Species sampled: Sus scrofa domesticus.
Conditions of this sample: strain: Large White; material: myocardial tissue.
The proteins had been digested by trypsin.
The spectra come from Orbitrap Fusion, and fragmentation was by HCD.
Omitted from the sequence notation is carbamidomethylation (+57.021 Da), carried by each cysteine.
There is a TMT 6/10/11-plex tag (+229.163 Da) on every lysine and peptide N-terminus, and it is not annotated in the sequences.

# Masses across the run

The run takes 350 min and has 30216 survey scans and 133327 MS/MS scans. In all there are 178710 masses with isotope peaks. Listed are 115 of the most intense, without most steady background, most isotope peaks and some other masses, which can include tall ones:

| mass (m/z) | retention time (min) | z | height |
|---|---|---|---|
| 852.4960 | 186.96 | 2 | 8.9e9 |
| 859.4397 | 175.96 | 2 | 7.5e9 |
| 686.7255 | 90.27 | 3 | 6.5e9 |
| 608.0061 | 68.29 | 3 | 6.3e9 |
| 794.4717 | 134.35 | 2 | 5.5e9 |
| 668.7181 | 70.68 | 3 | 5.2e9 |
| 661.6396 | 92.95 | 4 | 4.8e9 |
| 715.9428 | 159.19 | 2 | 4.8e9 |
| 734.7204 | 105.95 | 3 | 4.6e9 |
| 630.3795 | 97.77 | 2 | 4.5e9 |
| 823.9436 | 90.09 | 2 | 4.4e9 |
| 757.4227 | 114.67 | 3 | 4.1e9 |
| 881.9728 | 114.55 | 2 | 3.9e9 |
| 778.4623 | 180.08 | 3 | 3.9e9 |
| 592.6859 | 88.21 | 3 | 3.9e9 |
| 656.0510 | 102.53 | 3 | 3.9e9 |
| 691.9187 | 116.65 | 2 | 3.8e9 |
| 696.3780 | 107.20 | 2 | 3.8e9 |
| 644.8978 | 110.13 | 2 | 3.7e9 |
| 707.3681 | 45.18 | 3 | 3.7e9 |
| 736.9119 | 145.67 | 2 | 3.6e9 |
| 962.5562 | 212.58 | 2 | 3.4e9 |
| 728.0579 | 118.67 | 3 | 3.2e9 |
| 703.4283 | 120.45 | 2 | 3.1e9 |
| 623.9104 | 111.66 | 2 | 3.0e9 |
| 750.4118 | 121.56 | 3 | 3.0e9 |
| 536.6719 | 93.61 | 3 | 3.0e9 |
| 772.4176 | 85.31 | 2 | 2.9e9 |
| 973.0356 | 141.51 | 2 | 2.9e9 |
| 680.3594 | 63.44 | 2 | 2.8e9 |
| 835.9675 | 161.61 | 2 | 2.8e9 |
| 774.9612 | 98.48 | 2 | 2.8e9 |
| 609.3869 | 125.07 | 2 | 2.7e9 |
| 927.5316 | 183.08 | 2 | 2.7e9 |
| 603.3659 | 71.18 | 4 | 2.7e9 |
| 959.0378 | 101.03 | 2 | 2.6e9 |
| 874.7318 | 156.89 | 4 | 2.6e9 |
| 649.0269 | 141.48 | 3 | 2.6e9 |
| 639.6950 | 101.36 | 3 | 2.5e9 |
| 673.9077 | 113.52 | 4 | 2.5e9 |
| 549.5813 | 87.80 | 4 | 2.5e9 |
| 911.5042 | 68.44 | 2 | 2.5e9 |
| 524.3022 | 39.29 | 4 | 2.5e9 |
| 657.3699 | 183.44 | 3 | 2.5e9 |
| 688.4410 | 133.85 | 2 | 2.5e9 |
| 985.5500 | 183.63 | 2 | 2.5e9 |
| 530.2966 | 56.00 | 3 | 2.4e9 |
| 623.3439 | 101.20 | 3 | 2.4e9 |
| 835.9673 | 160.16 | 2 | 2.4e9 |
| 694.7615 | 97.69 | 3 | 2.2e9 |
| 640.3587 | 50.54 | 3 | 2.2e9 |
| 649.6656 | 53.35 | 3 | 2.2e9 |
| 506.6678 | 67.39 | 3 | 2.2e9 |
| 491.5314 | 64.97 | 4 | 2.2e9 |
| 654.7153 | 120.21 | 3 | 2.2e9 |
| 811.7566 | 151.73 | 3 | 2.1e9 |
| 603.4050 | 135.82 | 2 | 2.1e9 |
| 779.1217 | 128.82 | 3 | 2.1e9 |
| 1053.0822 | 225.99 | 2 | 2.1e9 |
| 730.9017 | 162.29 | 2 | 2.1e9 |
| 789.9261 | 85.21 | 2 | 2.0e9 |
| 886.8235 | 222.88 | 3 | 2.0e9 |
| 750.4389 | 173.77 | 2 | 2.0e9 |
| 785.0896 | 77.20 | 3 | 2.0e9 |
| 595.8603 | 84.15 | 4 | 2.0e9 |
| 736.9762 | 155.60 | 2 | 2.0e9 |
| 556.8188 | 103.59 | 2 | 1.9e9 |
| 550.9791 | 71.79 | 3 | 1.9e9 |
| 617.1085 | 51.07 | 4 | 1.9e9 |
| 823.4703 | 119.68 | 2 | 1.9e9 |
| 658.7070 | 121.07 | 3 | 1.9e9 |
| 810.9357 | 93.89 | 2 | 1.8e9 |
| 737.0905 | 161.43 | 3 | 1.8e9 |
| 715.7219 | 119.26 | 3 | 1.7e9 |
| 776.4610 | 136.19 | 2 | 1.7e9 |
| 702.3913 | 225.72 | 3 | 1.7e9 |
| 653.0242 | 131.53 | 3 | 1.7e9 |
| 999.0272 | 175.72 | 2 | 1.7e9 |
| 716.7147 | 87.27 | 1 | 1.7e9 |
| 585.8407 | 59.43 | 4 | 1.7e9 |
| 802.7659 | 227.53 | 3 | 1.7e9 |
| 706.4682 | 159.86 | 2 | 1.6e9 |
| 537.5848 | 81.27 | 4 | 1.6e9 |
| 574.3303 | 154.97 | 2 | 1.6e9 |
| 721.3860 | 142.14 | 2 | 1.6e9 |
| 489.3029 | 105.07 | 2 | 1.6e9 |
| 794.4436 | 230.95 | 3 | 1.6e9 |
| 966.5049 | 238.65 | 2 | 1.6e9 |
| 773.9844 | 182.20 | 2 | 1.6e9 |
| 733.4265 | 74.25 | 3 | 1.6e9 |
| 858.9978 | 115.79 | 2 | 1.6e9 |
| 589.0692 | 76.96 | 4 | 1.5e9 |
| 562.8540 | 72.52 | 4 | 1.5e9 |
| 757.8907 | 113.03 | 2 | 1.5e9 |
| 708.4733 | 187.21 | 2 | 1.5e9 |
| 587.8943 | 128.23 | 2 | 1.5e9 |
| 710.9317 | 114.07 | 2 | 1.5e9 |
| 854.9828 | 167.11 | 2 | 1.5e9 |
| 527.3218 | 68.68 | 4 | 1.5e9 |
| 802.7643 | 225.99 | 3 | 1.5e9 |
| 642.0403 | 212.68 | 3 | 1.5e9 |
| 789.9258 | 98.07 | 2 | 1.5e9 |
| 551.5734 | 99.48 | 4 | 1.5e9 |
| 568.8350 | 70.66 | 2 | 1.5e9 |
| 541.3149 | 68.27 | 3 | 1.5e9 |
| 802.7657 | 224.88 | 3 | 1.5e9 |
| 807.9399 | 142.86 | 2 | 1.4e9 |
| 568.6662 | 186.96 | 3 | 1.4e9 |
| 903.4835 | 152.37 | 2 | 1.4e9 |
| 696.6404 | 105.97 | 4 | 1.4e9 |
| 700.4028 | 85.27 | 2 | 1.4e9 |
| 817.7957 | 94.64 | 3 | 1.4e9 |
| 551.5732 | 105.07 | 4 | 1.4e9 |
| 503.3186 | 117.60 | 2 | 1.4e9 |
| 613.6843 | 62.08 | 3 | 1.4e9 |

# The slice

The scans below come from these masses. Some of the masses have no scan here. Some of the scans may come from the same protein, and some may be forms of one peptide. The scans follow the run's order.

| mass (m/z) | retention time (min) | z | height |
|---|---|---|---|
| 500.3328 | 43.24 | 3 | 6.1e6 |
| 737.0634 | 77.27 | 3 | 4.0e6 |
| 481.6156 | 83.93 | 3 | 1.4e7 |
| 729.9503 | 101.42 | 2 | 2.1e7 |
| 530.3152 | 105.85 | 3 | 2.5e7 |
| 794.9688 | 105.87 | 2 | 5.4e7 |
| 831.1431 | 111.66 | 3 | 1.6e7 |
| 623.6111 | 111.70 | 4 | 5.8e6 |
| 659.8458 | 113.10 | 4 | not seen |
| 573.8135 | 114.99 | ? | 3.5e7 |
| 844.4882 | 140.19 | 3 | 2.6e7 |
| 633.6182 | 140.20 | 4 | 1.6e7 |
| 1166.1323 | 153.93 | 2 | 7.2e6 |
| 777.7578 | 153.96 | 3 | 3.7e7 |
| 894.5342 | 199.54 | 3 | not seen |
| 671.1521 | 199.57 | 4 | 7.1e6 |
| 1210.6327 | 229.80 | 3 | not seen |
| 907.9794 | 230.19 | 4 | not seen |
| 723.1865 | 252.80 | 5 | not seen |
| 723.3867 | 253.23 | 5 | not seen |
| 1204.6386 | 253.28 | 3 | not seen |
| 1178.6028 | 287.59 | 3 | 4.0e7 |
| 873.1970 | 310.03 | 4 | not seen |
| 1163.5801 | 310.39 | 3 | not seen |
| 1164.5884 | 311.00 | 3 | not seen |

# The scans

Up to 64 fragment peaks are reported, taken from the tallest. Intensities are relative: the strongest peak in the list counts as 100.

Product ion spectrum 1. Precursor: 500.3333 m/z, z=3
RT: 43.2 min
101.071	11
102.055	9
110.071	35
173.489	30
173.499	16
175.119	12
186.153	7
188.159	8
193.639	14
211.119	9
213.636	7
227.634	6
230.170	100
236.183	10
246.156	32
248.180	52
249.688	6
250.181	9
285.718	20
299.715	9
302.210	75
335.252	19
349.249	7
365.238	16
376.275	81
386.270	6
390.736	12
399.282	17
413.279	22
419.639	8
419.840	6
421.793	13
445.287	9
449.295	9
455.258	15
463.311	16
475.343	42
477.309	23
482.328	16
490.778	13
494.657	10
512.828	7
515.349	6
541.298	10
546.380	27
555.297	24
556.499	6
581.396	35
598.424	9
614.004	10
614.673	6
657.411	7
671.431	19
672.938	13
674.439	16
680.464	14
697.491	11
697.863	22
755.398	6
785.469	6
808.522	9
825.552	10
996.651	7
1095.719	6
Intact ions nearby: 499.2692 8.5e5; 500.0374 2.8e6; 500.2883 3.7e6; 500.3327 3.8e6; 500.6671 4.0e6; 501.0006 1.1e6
Peak assignments: 101.071 = Q immonium; 193.639 = b1++; 230.170 = intact tag; 250.181 = b2++; 299.715 = b3++; 349.249 = b4++; 376.275 = y1; 386.270 = b1; 413.279 = b5++; 455.258 = VVQQ internal; 475.343 = y2; 477.309 = b6++; 482.328 = b2-NH3; 494.657 = parent-NH3+++; 512.828 = b7++; 546.380 = y3; 581.396 = b3-NH3; 598.424 = b3; 657.411 = y4-NH3; 674.439 = y4; 680.464 = b4-NH3; 697.491 = b4; 785.469 = y5-NH3; 808.522 = b5-NH3; 825.552 = b5
Matches:
1. RLVVQQAVK, probability 0.99

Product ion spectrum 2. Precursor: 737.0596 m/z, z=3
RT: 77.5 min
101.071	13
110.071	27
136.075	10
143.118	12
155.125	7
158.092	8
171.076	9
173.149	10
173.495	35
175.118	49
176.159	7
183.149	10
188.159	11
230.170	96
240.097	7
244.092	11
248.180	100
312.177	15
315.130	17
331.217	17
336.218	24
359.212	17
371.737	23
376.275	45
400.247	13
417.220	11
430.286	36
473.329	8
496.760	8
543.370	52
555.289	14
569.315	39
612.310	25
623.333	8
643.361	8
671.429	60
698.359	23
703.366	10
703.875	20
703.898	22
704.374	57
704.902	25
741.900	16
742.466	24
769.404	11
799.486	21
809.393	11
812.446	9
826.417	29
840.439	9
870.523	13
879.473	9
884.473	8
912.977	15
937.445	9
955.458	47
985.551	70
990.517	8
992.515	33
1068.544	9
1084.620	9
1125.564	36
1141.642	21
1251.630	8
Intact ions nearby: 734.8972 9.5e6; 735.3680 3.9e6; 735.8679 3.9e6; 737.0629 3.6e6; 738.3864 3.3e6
Peak assignments: 101.071 = Q immonium; 110.071 = H immonium; 158.092 = y1-NH3; 175.118 = y1; 230.170 = intact tag; 244.092 = GAD internal; 312.177 = y2; 315.130 = QEG internal; 331.217 = b1; 430.286 = b2; 543.370 = b3; 569.315 = y5; 671.429 = b4; 698.359 = y6; 742.466 = b5; 799.486 = b6; 809.393 = y7-NH3; 826.417 = y7; 870.523 = b7; 937.445 = y8-H2O; 955.458 = y8; 985.551 = b8; 1068.544 = y9; 1084.620 = b9; 1125.564 = y10; 1141.642 = b10
Matches:
1. TVLQAGADVGIEQEGTVHR, probability 0.90

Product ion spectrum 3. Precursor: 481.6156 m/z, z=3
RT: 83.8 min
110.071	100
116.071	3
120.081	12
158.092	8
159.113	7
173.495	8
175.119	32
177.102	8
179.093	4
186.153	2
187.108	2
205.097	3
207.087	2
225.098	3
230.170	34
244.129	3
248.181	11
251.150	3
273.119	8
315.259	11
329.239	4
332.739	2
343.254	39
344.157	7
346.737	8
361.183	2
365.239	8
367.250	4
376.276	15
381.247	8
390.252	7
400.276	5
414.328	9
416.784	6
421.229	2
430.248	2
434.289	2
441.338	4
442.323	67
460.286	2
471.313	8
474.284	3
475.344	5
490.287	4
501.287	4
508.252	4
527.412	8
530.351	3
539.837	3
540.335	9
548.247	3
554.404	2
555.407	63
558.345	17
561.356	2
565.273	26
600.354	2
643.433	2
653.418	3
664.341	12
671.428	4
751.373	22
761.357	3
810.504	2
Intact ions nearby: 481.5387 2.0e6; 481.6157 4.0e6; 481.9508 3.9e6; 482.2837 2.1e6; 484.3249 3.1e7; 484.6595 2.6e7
Peak assignments: 110.071 = H immonium; 120.081 = F immonium; 158.092 = y1-NH3; 159.113 = SV-CO internal; 175.119 = y1; 177.102 = GF-CO internal; 187.108 = SV internal; 205.097 = GF internal; 207.087 = HS-H2O internal; 225.098 = HS internal; 230.170 = intact tag; 244.129 = SVG internal; 251.150 = LH internal; 273.119 = y2-NH3; 315.259 = a1; 343.254 = b1; 344.157 = y3-NH3; 346.737 = b4++; 361.183 = y3; 381.247 = b5-H2O++; 390.252 = b5++; 414.328 = a2; 442.323 = b2; 508.252 = y4; 527.412 = a3; 548.247 = y5-NH3; 555.407 = b3; 565.273 = y5; 664.341 = y6; 751.373 = y7
Matches:
1. LVLHSVGFADR, probability 0.99

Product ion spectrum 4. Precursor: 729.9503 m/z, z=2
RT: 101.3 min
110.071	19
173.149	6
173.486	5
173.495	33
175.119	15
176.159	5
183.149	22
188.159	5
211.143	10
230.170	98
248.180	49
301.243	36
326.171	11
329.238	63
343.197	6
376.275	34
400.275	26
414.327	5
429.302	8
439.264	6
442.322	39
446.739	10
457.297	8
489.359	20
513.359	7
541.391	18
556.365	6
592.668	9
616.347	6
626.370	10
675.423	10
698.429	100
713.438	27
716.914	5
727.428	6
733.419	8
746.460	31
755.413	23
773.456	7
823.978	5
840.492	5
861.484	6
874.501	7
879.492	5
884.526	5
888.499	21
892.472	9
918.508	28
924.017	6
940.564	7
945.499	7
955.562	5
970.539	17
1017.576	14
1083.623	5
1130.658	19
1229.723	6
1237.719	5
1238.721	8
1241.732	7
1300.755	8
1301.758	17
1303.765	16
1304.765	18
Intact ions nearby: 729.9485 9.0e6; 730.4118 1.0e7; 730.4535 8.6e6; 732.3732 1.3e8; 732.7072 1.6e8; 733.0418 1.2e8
Peak assignments: 230.170 = intact tag; 301.243 = a1; 329.238 = b1; 376.275 = y1; 414.327 = a2; 442.322 = b2; 489.359 = y2; 541.391 = b3; 675.423 = y4; 713.438 = b5; 746.460 = y5; 861.484 = y6; 918.508 = y7; 970.539 = b8; 1017.576 = y8; 1083.623 = b9; 1130.658 = y9
Matches:
1. VLVGDAGEIK, probability 0.99

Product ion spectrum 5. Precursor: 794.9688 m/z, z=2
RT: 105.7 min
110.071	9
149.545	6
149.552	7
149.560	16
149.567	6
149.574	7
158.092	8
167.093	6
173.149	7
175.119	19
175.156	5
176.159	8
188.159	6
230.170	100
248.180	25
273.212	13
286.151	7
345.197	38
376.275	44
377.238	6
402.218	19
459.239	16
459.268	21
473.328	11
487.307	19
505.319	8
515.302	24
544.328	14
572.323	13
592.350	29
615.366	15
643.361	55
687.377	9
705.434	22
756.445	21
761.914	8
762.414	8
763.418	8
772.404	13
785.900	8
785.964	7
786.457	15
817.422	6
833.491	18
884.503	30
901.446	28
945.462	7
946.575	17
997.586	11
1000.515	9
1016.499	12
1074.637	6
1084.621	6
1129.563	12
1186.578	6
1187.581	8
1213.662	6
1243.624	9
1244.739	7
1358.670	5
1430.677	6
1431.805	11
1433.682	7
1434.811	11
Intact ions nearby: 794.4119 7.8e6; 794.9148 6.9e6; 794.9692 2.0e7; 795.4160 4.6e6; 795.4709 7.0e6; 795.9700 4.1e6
Peak assignments: 230.170 = intact tag; 345.197 = b1; 376.275 = y1; 402.218 = b2; 487.307 = a3; 505.319 = y2; 515.302 = b3; 592.350 = y3; 615.366 = a4; 643.361 = b4; 705.434 = y4; 756.445 = b5; 785.964 = parent-H2O++; 786.457 = parent-NH3++; 833.491 = y5; 884.503 = b6; 946.575 = y6; 997.586 = b7; 1074.637 = y7; 1084.621 = b8; 1213.662 = b9; 1244.739 = y9
Matches:
1. DGLQLQLSEK, probability 0.99
Probably mixed in: DNLAEEVEGVAGR, charge 2, m/z 794.41; its peaks: 175.119 = y1; 459.239 = b2; 459.268 = y5; 572.323 = b3; 687.377 = y7; 772.404 = b5; 901.446 = b6; 945.462 = y9; 1000.515 = b7; 1016.499 = y10; 1129.563 = b8; 1186.578 = b9; 1243.624 = y12

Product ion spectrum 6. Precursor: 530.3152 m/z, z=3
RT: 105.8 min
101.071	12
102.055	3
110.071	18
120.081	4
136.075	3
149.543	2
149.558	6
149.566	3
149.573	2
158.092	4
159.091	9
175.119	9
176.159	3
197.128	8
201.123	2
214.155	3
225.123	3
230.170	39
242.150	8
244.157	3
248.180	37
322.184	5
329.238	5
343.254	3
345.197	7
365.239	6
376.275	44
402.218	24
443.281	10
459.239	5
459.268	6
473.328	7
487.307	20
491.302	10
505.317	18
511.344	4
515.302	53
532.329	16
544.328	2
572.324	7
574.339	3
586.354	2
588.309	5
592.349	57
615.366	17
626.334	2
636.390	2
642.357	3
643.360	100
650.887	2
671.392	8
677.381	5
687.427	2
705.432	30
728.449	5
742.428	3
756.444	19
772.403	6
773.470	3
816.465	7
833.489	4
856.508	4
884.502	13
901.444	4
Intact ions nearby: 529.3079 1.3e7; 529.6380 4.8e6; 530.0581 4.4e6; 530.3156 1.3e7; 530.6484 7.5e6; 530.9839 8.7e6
The same neutral mass as scan 5, at another charge and at about the same time. The peaks in common include scan 5's b4, b5, b6, y1, y2, y3, y4 and y5.
Peak assignments: 101.071 = Q immonium; 102.055 = E immonium; 201.123 = LS internal; 214.155 = LQ-CO internal; 230.170 = intact tag; 242.150 = LQ internal; 244.157 = y2-H2O++; 345.197 = b1; 376.275 = y1; 402.218 = b2; 487.307 = a3; 505.317 = y2; 515.302 = b3; 574.339 = y3-H2O; 592.349 = y3; 615.366 = a4; 626.334 = b4-NH3; 643.360 = b4; 687.427 = y4-H2O; 705.432 = y4; 728.449 = a5; 756.444 = b5; 816.465 = y5-NH3; 833.489 = y5; 856.508 = a6; 884.502 = b6
Matches:
1. DGLQLQLSEK, probability 0.99

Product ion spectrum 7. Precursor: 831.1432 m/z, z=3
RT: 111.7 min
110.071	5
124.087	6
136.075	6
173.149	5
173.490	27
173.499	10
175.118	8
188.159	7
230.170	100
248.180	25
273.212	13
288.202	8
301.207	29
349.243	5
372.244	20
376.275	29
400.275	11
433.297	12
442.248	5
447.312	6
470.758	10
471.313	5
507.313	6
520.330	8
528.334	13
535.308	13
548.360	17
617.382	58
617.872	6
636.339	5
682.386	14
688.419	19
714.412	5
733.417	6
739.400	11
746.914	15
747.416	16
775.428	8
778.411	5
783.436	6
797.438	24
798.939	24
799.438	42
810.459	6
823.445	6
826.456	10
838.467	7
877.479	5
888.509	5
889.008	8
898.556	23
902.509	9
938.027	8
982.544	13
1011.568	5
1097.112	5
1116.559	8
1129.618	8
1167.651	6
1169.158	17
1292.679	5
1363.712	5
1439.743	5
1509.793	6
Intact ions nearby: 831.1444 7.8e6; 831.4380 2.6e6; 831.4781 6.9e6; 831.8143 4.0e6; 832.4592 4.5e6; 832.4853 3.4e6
Peak assignments: 136.075 = Y immonium; 230.170 = intact tag; 273.212 = a1; 301.207 = b1; 376.275 = y1; 400.275 = b2; 433.297 = y2; 520.330 = y3; 528.334 = b3; 617.382 = y4; 617.872 = b6++; 682.386 = b7++; 688.419 = y5; 714.412 = b4; 746.914 = b8++; 747.416 = b8++ 13C; 797.438 = b9++; 877.479 = b5; 898.556 = y7; 902.509 = b11++; 938.027 = b12++; 982.544 = y13++
Matches:
1. AVQWYKEETPLAPSGK, probability 0.99

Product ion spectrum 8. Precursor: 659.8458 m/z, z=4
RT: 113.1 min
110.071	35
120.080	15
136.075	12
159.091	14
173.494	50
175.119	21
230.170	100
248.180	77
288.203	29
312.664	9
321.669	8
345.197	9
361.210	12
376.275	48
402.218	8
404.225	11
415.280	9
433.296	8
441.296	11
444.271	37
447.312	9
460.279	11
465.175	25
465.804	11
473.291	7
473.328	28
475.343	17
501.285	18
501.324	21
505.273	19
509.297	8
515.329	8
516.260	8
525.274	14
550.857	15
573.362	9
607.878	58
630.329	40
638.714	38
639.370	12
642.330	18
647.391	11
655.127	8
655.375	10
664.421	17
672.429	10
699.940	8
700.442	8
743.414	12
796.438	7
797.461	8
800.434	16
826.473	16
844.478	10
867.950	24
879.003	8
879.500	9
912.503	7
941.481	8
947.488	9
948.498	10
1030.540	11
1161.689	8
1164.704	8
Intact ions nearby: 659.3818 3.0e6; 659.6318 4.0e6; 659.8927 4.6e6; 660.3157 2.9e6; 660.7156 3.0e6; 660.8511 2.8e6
Peak assignments: 110.071 = H immonium; 120.080 = F immonium; 136.075 = Y immonium; 175.119 = y1; 230.170 = intact tag; 312.664 = y6-H2O++; 321.669 = y6++; 345.197 = b1; 402.218 = b2; 404.225 = y4; 473.291 = a3; 501.285 = b3; 505.273 = y5; 630.329 = b4; 642.330 = y6; 743.414 = b5; 800.434 = b6; 867.950 = b12++; 941.481 = b13++; 947.488 = y15++
Matches:
1. DGVELGPSDKYDFLHTAGTR, probability 0.99

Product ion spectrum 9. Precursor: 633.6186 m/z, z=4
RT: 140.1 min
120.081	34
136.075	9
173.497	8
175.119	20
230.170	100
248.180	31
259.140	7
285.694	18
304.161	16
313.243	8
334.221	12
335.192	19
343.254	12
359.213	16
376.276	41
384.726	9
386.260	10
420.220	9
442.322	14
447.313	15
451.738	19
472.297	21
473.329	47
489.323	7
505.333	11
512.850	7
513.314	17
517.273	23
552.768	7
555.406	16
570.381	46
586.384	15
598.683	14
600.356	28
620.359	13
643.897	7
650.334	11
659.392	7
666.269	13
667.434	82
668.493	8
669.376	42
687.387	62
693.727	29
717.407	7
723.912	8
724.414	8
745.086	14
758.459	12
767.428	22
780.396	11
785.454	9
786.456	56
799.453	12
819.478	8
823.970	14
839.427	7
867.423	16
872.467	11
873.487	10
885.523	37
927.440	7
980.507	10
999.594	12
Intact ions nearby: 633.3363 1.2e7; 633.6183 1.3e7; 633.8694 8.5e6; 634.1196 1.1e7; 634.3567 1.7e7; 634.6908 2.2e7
Peak assignments: 120.081 = F immonium; 230.170 = intact tag; 285.694 = y3++; 334.221 = y4++; 359.213 = b1; 376.276 = y1; 472.297 = b2; 473.329 = y2; 505.333 = FK internal; 512.850 = y5++; 570.381 = y3; 586.384 = y6++; 600.356 = b3; 620.359 = DFK internal; 643.897 = y7++; 659.392 = a4; 667.434 = y4; 669.376 = b4-H2O; 687.387 = b4; 723.912 = y8++; 724.414 = y8++ 13C; 758.459 = a5; 767.428 = y9++; 780.396 = CDFK internal; 786.456 = b5; 823.970 = y10++; 885.523 = b6
Matches:
1. ELQSVVLSCDFKPPPK, probability 0.99

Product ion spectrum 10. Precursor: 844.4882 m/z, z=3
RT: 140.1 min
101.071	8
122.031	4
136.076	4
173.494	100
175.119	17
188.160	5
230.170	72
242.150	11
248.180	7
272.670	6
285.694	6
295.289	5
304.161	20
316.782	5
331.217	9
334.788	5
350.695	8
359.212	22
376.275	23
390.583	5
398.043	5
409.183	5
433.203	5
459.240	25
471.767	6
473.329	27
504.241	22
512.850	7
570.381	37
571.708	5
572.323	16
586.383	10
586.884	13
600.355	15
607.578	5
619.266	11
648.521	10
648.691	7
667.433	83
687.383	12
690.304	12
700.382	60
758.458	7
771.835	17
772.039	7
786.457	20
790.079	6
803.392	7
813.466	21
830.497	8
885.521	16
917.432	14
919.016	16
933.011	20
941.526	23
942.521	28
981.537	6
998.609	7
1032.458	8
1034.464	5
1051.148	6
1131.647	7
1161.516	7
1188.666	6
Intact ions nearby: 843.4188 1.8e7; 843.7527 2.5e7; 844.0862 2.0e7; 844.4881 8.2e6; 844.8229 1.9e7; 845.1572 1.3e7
Same neutral mass as scan 9, in a different charge state and at about the same time. Recurring here: that scan's b6, y1, y2, y3, y3++, y4, y5++ and y6++.
Peak assignments: 101.071 = Q immonium; 230.170 = intact tag; 285.694 = y3++; 331.217 = a1; 359.212 = b1; 376.275 = y1; 473.329 = y2; 512.850 = y5++; 570.381 = y3; 586.383 = y6++; 586.884 = y6++ 13C; 600.355 = b3; 667.433 = y4; 687.383 = b4; 758.458 = a5; 786.457 = b5; 885.521 = b6; 933.011 = b12++; 981.537 = b13++; 998.609 = b7
Matches:
1. ELQSVVLSCDFKPPPK, probability 0.99
Probably mixed in: NDLQLQVQAEQDNLADAEER, charge 3, m/z 843.42; its peaks: 175.119 = y1; 304.161 = y2; 433.203 = y3; 459.240 = b2; 504.241 = y4; 572.323 = b3; 619.266 = y5; 690.304 = y6; 700.382 = b4; 803.392 = y7; 813.466 = b5; 917.432 = y8; 941.526 = b6; 1032.458 = y9

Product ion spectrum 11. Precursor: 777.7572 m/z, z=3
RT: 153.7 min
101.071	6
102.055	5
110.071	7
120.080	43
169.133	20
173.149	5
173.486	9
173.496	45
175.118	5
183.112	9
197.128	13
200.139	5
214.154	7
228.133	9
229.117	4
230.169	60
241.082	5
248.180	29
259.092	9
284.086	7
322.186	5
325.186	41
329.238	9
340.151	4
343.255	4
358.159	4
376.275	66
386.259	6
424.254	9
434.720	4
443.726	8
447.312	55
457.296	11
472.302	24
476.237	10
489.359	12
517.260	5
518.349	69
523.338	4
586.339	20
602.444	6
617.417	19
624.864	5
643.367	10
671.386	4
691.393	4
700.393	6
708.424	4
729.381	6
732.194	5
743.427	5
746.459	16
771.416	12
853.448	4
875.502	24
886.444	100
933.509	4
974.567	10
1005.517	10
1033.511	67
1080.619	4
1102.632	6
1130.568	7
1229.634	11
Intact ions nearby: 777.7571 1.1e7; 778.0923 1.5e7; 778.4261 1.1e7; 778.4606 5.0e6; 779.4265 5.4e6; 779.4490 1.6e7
Peak assignments: 101.071 = Q immonium; 102.055 = E immonium; 120.080 = F immonium; 169.133 = PV-CO internal; 197.128 = PV internal; 200.139 = VQ-CO internal; 228.133 = VQ internal; 229.117 = VE internal; 230.169 = intact tag; 241.082 = EE-H2O internal; 259.092 = EE internal; 325.186 = PVQ internal; 329.238 = b1; 340.151 = VEE-H2O internal; 358.159 = VEE internal; 376.275 = y1; 386.259 = b2; 424.254 = PVQV internal; 447.312 = y2; 457.296 = b3; 518.349 = y3; 586.339 = b4; 617.417 = y4; 743.427 = a6; 746.459 = y5; 771.416 = b6; 875.502 = y6; 886.444 = b7; 974.567 = y7; 1005.517 = a8; 1033.511 = b8; 1102.632 = y8; 1130.568 = b9; 1229.634 = b10
Matches:
1. VGAEGQDFPVQVEEVAAK, probability 0.99

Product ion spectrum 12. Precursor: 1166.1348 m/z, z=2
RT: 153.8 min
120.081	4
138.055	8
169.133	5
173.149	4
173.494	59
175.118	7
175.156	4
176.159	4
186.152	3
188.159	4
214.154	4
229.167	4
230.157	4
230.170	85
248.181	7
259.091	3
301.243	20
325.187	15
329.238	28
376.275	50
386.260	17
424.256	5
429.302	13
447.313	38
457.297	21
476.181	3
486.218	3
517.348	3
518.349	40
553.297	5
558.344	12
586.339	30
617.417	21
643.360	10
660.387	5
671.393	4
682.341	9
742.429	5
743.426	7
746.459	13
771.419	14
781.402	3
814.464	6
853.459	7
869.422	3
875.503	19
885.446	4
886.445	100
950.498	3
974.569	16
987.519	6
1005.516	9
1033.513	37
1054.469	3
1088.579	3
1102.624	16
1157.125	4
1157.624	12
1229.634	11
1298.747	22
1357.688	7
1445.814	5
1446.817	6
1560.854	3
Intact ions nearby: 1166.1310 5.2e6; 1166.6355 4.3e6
The same neutral mass as scan 11, at another charge and at about the same time. Recurring here: scan 11's y1, y2, y3, y4, y5, y6, y7 and y8.
Peak assignments: 120.081 = F immonium; 230.170 = intact tag; 259.091 = EE internal; 301.243 = a1; 325.187 = PVQ internal; 329.238 = b1; 376.275 = y1; 386.260 = b2; 424.256 = PVQV internal; 429.302 = a3; 447.313 = y2; 457.297 = b3; 486.218 = QVEE internal; 518.349 = y3; 553.297 = PVQVE internal; 558.344 = a4; 586.339 = b4; 617.417 = y4; 643.360 = b5; 682.341 = PVQVEE internal; 743.426 = a6; 746.459 = y5; 771.419 = b6; 869.422 = b7-NH3; 875.503 = y6; 886.445 = b7; 974.569 = y7; 1005.516 = a8; 1033.513 = b8; 1102.624 = y8; 1157.125 = parent-H2O++; 1157.624 = parent-NH3++; 1229.634 = b10; 1298.747 = y10; 1357.688 = b11; 1445.814 = y11; 1446.817 = y11 13C; 1560.854 = y12
Matches:
1. VGAEGQDFPVQVEEVAAK, probability 0.99

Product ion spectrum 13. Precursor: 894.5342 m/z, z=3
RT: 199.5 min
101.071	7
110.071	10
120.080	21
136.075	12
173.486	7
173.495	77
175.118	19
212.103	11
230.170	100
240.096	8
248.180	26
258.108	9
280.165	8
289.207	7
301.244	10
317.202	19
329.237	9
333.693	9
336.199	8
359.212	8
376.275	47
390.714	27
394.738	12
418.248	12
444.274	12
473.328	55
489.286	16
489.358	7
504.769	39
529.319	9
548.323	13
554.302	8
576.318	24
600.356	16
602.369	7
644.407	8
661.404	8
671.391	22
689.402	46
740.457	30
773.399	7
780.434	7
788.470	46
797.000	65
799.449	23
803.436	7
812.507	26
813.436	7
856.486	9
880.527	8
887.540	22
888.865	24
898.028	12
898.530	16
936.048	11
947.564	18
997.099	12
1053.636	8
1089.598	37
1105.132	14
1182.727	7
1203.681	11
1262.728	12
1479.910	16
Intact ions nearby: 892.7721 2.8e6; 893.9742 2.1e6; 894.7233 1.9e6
Peak assignments: 230.170 = intact tag; 289.207 = a1; 317.202 = b1; 376.275 = y1; 418.248 = b2; 473.328 = y2; 489.286 = b3; 548.323 = a4; 576.318 = b4; 602.369 = y3; 661.404 = a5; 671.391 = b5-H2O; 689.402 = b5; 740.457 = y11++; 788.470 = b6; 797.000 = y12++; 812.507 = y5; 887.540 = b7; 898.028 = y14++; 898.530 = y14++ 13C; 947.564 = y15++; 997.099 = y16++; 1053.636 = y17++; 1089.598 = b9; 1105.132 = b19++; 1479.910 = y11
Matches:
1. STASLVVSDIPTVLTRPLEPK, probability 0.99

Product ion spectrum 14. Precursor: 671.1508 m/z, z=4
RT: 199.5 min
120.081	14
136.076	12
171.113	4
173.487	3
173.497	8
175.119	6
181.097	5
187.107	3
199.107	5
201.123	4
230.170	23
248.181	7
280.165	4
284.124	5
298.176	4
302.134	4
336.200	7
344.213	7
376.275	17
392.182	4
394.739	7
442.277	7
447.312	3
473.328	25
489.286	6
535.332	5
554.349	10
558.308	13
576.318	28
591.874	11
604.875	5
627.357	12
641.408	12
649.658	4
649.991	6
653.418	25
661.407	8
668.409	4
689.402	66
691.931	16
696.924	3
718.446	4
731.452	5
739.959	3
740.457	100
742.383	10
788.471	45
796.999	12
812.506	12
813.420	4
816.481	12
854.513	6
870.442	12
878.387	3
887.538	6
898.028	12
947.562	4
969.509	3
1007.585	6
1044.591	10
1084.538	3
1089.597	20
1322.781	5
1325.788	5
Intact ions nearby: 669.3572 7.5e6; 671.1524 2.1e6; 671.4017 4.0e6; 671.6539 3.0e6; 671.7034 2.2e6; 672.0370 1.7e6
Same neutral mass as scan 13, at another charge and at about the same time. Recurring here: scan 13's b9, y1, y2, y5, y11++, y12++, y14++ and y15++.
Peak assignments: 171.113 = PT-CO internal; 181.097 = PT-H2O internal; 187.107 = VS internal; 199.107 = PT internal; 201.123 = SL internal; 230.170 = intact tag; 280.165 = PTV-H2O internal; 284.124 = VSD-H2O internal; 298.176 = PTV internal; 302.134 = VSD internal; 376.275 = y1; 473.328 = y2; 489.286 = b3; 535.332 = y7++; 558.308 = b4-H2O; 576.318 = b4; 591.874 = y8++; 641.408 = y9++; 661.407 = a5; 668.409 = PTVLTR internal; 689.402 = b5; 691.931 = y10++; 731.452 = y11-H2O++; 740.457 = y11++; 788.471 = b6; 796.999 = y12++; 812.506 = y5; 854.513 = y13++; 887.538 = b7; 898.028 = y14++; 947.562 = y15++; 1089.597 = b9
Matches:
1. STASLVVSDIPTVLTRPLEPK, probability 0.99
Probably mixed in: NPLVYLDVGADGQPLGR, charge 3, m/z 671.70; its peaks: 175.119 = y1; 442.277 = y4; 554.349 = b3; 627.357 = y6; 653.418 = b4; 742.383 = y7; 813.420 = y8; 816.481 = b5; 870.442 = y9; 969.509 = y10; 1044.591 = b7; 1084.538 = y11

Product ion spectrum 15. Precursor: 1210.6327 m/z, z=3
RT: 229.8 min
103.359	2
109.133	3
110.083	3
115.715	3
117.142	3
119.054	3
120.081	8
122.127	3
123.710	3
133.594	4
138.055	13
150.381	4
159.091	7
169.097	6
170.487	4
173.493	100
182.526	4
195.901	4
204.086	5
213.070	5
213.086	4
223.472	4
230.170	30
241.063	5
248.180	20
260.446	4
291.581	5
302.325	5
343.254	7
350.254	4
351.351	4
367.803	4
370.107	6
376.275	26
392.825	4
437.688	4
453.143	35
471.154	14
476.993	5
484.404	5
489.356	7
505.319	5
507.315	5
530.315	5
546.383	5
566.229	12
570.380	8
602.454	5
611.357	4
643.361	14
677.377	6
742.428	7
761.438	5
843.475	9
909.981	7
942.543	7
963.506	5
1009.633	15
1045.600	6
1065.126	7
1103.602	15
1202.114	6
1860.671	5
Peak assignments: 120.081 = F immonium; 159.091 = W immonium; 230.170 = intact tag; 376.275 = y1; 505.319 = y7++; 570.380 = y3; 643.361 = b4; 742.428 = b5; 843.475 = b6; 942.543 = b7; 1009.633 = y7
Matches:
1. GLQDVTVM[Oxidation]EPAPAWFECELSIPSVRPPK as its M+2 isotope, probability 0.70
2. GLQDVTVMEP[Oxidation]APAWFECELSIPSVRPPK as its M+2 isotope, probability 0.10
3. GLQDVTVMEPAP[Oxidation]AWFECELSIPSVRPPK as its M+2 isotope, probability 0.10
The doubt is over which residue is modified.

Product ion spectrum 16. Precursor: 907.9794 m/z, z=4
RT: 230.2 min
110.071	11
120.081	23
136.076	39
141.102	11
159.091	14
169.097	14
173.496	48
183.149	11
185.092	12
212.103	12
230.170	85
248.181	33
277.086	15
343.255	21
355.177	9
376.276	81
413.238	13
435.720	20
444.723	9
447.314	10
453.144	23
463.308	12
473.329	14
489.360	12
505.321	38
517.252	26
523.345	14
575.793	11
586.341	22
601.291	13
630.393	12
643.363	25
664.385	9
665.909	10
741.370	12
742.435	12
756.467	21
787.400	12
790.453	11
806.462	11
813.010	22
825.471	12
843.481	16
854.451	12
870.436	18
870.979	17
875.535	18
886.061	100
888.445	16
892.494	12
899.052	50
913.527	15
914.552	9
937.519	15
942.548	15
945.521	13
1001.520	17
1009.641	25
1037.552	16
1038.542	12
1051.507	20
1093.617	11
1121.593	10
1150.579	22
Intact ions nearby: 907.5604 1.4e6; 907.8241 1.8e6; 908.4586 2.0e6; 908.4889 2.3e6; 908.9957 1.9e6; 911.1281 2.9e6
Peak assignments: 120.081 = F immonium; 159.091 = W immonium; 230.170 = intact tag; 355.177 = PAW internal; 376.276 = y1; 473.329 = y2; 505.321 = y7++; 643.363 = b4; 742.435 = b5; 806.462 = y12++; 825.471 = b6-H2O; 843.481 = b6; 870.979 = y13++; 914.552 = a7; 942.548 = b7; 1009.641 = y7; 1037.552 = y15++; 1121.593 = y17++
Matches:
1. GLQDVTVM[Oxidation]EPAPAWFECELSIPSVRPPK as its M+1 isotope, probability 0.70
2. GLQDVTVMEP[Oxidation]APAWFECELSIPSVRPPK as its M+1 isotope, probability 0.15
3. none of these, probability 0.15
The doubt is over which residue is modified.

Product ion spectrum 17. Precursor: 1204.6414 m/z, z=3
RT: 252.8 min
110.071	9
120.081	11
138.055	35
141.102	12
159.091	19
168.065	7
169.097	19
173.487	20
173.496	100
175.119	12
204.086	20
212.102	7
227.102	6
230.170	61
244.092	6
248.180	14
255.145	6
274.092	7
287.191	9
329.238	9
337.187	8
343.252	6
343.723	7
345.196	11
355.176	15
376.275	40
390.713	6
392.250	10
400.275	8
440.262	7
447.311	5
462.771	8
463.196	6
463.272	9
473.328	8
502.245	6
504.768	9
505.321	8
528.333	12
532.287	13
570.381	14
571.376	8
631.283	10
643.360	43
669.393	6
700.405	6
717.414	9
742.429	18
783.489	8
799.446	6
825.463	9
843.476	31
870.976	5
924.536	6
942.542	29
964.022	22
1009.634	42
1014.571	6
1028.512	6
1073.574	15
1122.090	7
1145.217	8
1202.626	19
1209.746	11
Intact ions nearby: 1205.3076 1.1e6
Peak assignments: 120.081 = F immonium; 159.091 = W immonium; 230.170 = intact tag; 287.191 = b1; 337.187 = PAPA internal; 355.176 = PAW internal; 376.275 = y1; 400.275 = b2; 440.262 = PSVR internal; 463.196 = WFE internal; 473.328 = y2; 502.245 = PAWF internal; 505.321 = y7++; 528.333 = b3; 570.381 = y3; 631.283 = PAWFE internal; 643.360 = b4; 742.429 = b5; 825.463 = b6-H2O; 843.476 = b6; 870.976 = y13++; 924.536 = b7-H2O; 942.542 = b7; 1009.634 = y7; 1202.626 = b9; 1209.746 = y9
Matches:
1. GLQDVTVMEPAPAWFECELSIPSVRPPK, probability 0.99

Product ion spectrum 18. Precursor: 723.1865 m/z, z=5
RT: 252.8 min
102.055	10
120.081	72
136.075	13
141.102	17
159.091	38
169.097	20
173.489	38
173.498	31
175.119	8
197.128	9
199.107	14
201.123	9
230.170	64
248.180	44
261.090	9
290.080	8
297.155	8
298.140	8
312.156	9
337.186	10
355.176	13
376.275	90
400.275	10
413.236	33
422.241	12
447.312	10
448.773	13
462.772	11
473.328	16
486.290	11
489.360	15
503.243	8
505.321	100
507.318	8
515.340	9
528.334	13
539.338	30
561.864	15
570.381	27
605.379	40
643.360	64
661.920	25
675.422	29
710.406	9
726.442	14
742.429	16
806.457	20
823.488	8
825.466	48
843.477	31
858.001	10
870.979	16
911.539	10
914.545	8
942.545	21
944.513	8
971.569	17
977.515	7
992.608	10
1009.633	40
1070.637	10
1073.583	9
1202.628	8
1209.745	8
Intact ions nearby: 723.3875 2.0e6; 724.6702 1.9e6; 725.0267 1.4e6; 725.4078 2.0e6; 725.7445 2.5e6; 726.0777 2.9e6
The same neutral mass as scan 17, in a different charge state and at about the same time. The peaks in common include that scan's b9, y1, y2, y3, y7, y7++, y9 and y13++.
Peak assignments: 102.055 = E immonium; 120.081 = F immonium; 141.102 = PA-CO internal; 159.091 = W immonium; 169.097 = PA internal; 201.123 = VT internal; 230.170 = intact tag; 261.090 = ME internal; 290.080 = EC internal; 298.140 = EPA internal; 337.186 = PAPA internal; 355.176 = PAW internal; 376.275 = y1; 400.275 = b2; 473.328 = y2; 505.321 = y7++; 528.334 = b3; 561.864 = y8++; 570.381 = y3; 605.379 = y9++; 643.360 = b4; 661.920 = y10++; 726.442 = y11++; 742.429 = b5; 806.457 = y12++; 825.466 = b6-H2O; 843.477 = b6; 870.979 = y13++; 914.545 = a7; 942.545 = b7; 944.513 = y14++; 992.608 = y7-NH3; 1009.633 = y7; 1073.583 = b8; 1202.628 = b9; 1209.745 = y9
Matches:
1. GLQDVTVMEPAPAWFECELSIPSVRPPK, probability 0.99

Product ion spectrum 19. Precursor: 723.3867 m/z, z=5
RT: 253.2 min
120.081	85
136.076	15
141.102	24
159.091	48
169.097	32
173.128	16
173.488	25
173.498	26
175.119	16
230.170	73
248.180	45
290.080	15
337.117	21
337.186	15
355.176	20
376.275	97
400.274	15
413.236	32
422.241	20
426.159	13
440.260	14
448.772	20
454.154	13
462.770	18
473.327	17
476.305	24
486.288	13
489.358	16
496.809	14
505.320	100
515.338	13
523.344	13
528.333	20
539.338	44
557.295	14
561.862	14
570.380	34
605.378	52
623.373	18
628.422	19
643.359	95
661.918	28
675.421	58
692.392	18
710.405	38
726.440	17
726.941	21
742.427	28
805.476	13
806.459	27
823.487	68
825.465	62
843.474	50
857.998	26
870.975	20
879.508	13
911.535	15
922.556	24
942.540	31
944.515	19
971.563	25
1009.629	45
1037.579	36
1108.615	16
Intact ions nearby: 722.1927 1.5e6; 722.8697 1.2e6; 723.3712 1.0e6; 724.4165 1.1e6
Peak assignments: 120.081 = F immonium; 141.102 = PA-CO internal; 159.091 = W immonium; 169.097 = PA internal; 230.170 = intact tag; 290.080 = EC internal; 337.186 = PAPA internal; 355.176 = PAW internal; 376.275 = y1; 400.274 = b2; 440.260 = PSVR internal; 473.327 = y2; 496.809 = y7-NH3++; 505.320 = y7++; 528.333 = b3; 561.862 = y8++; 570.380 = y3; 605.378 = y9++; 643.359 = b4; 661.918 = y10++; 726.440 = y11++; 726.941 = y11++ 13C; 742.427 = b5; 806.459 = y12++; 825.465 = b6-H2O; 843.474 = b6; 870.975 = y13++; 942.540 = b7; 944.515 = y14++; 1009.629 = y7
Matches:
1. GLQDVTVMEPAPAWFECELSIPSVRPPK as its M+1 isotope, probability 0.99

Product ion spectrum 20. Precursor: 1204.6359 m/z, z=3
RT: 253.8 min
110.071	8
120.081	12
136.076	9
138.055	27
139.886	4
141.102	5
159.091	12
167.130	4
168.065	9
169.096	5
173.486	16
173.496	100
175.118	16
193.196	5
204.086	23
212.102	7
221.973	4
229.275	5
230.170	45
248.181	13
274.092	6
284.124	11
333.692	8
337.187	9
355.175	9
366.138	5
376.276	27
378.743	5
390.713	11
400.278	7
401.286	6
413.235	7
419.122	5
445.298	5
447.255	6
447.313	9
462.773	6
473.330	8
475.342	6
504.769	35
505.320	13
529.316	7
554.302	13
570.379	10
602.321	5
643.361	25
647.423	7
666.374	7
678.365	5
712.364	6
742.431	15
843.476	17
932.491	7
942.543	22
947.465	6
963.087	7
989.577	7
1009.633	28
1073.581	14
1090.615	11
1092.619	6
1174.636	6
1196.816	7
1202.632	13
Same neutral mass as scan 18, at another charge. Recurring here: scan 18's b7, b8, b9, y1, y2, y3, y7 and y7++.
Peak assignments: 120.081 = F immonium; 159.091 = W immonium; 230.170 = intact tag; 337.187 = PAPA internal; 355.175 = PAW internal; 376.276 = y1; 400.278 = b2; 419.122 = ECE internal; 473.330 = y2; 505.320 = y7++; 570.379 = y3; 643.361 = b4; 742.431 = b5; 843.476 = b6; 942.543 = b7; 1009.633 = y7; 1073.581 = b8; 1174.636 = a9; 1202.632 = b9
Matches:
1. GLQDVTVMEPAPAWFECELSIPSVRPPK, probability 0.90

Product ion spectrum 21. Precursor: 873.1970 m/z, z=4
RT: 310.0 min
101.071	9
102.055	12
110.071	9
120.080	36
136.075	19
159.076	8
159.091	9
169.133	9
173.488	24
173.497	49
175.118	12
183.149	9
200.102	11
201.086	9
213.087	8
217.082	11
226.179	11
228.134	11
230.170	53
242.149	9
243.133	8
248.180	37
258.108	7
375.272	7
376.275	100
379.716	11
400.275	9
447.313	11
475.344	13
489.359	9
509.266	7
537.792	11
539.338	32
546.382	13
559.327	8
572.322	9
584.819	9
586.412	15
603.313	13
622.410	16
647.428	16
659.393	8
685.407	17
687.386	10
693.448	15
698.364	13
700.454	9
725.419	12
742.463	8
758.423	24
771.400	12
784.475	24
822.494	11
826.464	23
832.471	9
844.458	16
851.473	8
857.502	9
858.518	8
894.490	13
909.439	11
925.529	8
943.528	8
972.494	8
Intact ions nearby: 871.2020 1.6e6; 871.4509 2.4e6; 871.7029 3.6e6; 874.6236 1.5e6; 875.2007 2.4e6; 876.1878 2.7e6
Peak assignments: 101.071 = Q immonium; 102.055 = E immonium; 136.075 = Y immonium; 159.091 = W immonium; 200.102 = AGA internal; 230.170 = intact tag; 376.275 = y1; 539.338 = y2; 559.327 = b3; 659.393 = a4; 687.386 = b4; 725.419 = y3; 758.423 = b5; 826.464 = y4; 925.529 = y5
Matches:
1. TEVQAMAGASATLSCEVAQAQTEVTWYK as its M+1 isotope, probability 0.85
2. none of these, probability 0.15

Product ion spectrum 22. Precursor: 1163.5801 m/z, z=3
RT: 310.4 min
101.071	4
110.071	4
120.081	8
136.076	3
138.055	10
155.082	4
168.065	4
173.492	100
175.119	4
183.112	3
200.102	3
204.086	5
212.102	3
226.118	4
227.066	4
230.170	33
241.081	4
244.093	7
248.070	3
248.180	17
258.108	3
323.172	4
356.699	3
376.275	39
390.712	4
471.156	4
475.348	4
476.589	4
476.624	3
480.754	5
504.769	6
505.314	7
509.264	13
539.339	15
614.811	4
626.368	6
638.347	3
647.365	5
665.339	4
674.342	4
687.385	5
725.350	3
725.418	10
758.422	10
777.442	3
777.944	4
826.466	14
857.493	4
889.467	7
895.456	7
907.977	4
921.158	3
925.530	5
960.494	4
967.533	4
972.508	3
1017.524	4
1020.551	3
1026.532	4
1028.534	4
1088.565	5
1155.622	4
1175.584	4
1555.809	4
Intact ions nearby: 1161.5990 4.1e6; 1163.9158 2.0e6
Peak assignments: 101.071 = Q immonium; 136.076 = Y immonium; 200.102 = AGA internal; 230.170 = intact tag; 376.275 = y1; 539.339 = y2; 687.385 = b4; 725.418 = y3; 758.422 = b5; 826.466 = y4; 889.467 = b6; 925.530 = y5; 960.494 = b7; 1017.524 = b8; 1088.565 = b9; 1155.622 = y7; 1175.584 = b10
Matches:
1. TEVQAMAGASATLSCEVAQAQTEVTWYK, probability 0.90

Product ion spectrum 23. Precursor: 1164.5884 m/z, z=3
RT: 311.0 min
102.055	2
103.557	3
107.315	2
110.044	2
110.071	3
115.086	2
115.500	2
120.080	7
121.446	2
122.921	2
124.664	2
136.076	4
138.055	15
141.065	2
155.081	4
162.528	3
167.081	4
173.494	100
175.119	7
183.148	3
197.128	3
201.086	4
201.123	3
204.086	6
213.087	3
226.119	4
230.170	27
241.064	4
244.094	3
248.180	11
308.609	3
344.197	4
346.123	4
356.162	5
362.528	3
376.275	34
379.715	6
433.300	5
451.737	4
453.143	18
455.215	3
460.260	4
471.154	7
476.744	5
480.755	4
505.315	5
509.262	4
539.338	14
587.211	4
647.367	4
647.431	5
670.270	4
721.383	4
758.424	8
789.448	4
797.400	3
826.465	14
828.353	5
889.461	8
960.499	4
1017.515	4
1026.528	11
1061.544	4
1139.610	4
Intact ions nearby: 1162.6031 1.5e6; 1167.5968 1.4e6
Peak assignments: 102.055 = E immonium; 136.076 = Y immonium; 230.170 = intact tag; 376.275 = y1; 460.260 = b2; 539.338 = y2; 758.424 = b5; 826.465 = y4; 889.461 = b6; 960.499 = b7; 1017.515 = b8
Matches:
1. TEVQAMAGASATLSCEVAQAQTEVTWYK as its M+3 isotope, probability 0.90

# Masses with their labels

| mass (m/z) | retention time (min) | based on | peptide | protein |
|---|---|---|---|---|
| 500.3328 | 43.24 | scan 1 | RLVVQQAVK | non-specific serine/threonine protein kinase (A0A8D1NFF7) |
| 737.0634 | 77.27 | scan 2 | TVLQAGADVGIEQEGTVHR | non-specific serine/threonine protein kinase (A0A8D1NFF7) |
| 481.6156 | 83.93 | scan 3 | LVLHSVGFADR | non-specific serine/threonine protein kinase (A0A8D1NFF7) |
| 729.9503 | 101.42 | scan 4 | VLVGDAGEIK | non-specific serine/threonine protein kinase (A0A8D1NFF7) |
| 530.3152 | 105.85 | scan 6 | DGLQLQLSEK | non-specific serine/threonine protein kinase (A0A8D1NFF7) |
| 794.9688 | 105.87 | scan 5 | DGLQLQLSEK | non-specific serine/threonine protein kinase (A0A8D1NFF7) |
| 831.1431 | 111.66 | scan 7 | AVQWYKEETPLAPSGK | non-specific serine/threonine protein kinase (A0A8D1NFF7) |
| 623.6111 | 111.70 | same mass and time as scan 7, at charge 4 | AVQWYKEETPLAPSGK | non-specific serine/threonine protein kinase (A0A8D1NFF7) |
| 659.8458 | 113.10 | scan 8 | DGVELGPSDKYDFLHTAGTR | non-specific serine/threonine protein kinase (A0A8D1NFF7) |
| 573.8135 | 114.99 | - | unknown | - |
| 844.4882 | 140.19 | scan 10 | ELQSVVLSCDFKPPPK | non-specific serine/threonine protein kinase (A0A8D1NFF7) |
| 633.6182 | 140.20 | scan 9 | ELQSVVLSCDFKPPPK | non-specific serine/threonine protein kinase (A0A8D1NFF7) |
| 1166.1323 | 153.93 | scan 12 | VGAEGQDFPVQVEEVAAK | non-specific serine/threonine protein kinase (A0A8D1NFF7) |
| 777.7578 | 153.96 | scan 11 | VGAEGQDFPVQVEEVAAK | non-specific serine/threonine protein kinase (A0A8D1NFF7) |
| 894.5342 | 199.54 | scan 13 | STASLVVSDIPTVLTRPLEPK | non-specific serine/threonine protein kinase (A0A8D1NFF7) |
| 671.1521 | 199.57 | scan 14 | STASLVVSDIPTVLTRPLEPK | non-specific serine/threonine protein kinase (A0A8D1NFF7) |
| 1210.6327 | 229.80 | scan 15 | GLQDVTVM[Oxidation]EPAPAWFECELSIPSVRPPK as its M+2 isotope (site uncertain) | non-specific serine/threonine protein kinase (A0A8D1NFF7) |
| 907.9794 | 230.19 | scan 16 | GLQDVTVM[Oxidation]EPAPAWFECELSIPSVRPPK as its M+1 isotope (site uncertain) | non-specific serine/threonine protein kinase (A0A8D1NFF7) |
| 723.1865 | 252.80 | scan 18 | GLQDVTVMEPAPAWFECELSIPSVRPPK | non-specific serine/threonine protein kinase (A0A8D1NFF7) |
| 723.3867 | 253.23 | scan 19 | GLQDVTVMEPAPAWFECELSIPSVRPPK as its M+1 isotope | non-specific serine/threonine protein kinase (A0A8D1NFF7) |
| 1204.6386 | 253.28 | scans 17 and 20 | GLQDVTVMEPAPAWFECELSIPSVRPPK | non-specific serine/threonine protein kinase (A0A8D1NFF7) |
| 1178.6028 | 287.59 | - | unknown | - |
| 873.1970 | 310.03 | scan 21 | TEVQAMAGASATLSCEVAQAQTEVTWYK as its M+1 isotope | non-specific serine/threonine protein kinase (A0A8D1NFF7) |
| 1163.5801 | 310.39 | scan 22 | TEVQAMAGASATLSCEVAQAQTEVTWYK | non-specific serine/threonine protein kinase (A0A8D1NFF7) |
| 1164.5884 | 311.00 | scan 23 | TEVQAMAGASATLSCEVAQAQTEVTWYK as its M+3 isotope | non-specific serine/threonine protein kinase (A0A8D1NFF7) |

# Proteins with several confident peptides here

- Scans 1, 2, 3, 4, 5, 6, 7, 8, 9, 10, 11, 12, 13, 14, 15, 16, 17, 18, 19, 20, 21, 22 and 23: 12 peptides of non-specific serine/threonine protein kinase (A0A8D1NFF7). These scans cover residues 1509-1536, 1741-1749, 2127-2144, 2268-2277, 2378-2388, 2589-2598, 2711-2738, 2744-2762, 2785-2805, 2809-2840 and 3009-3028 of its 7155 residues.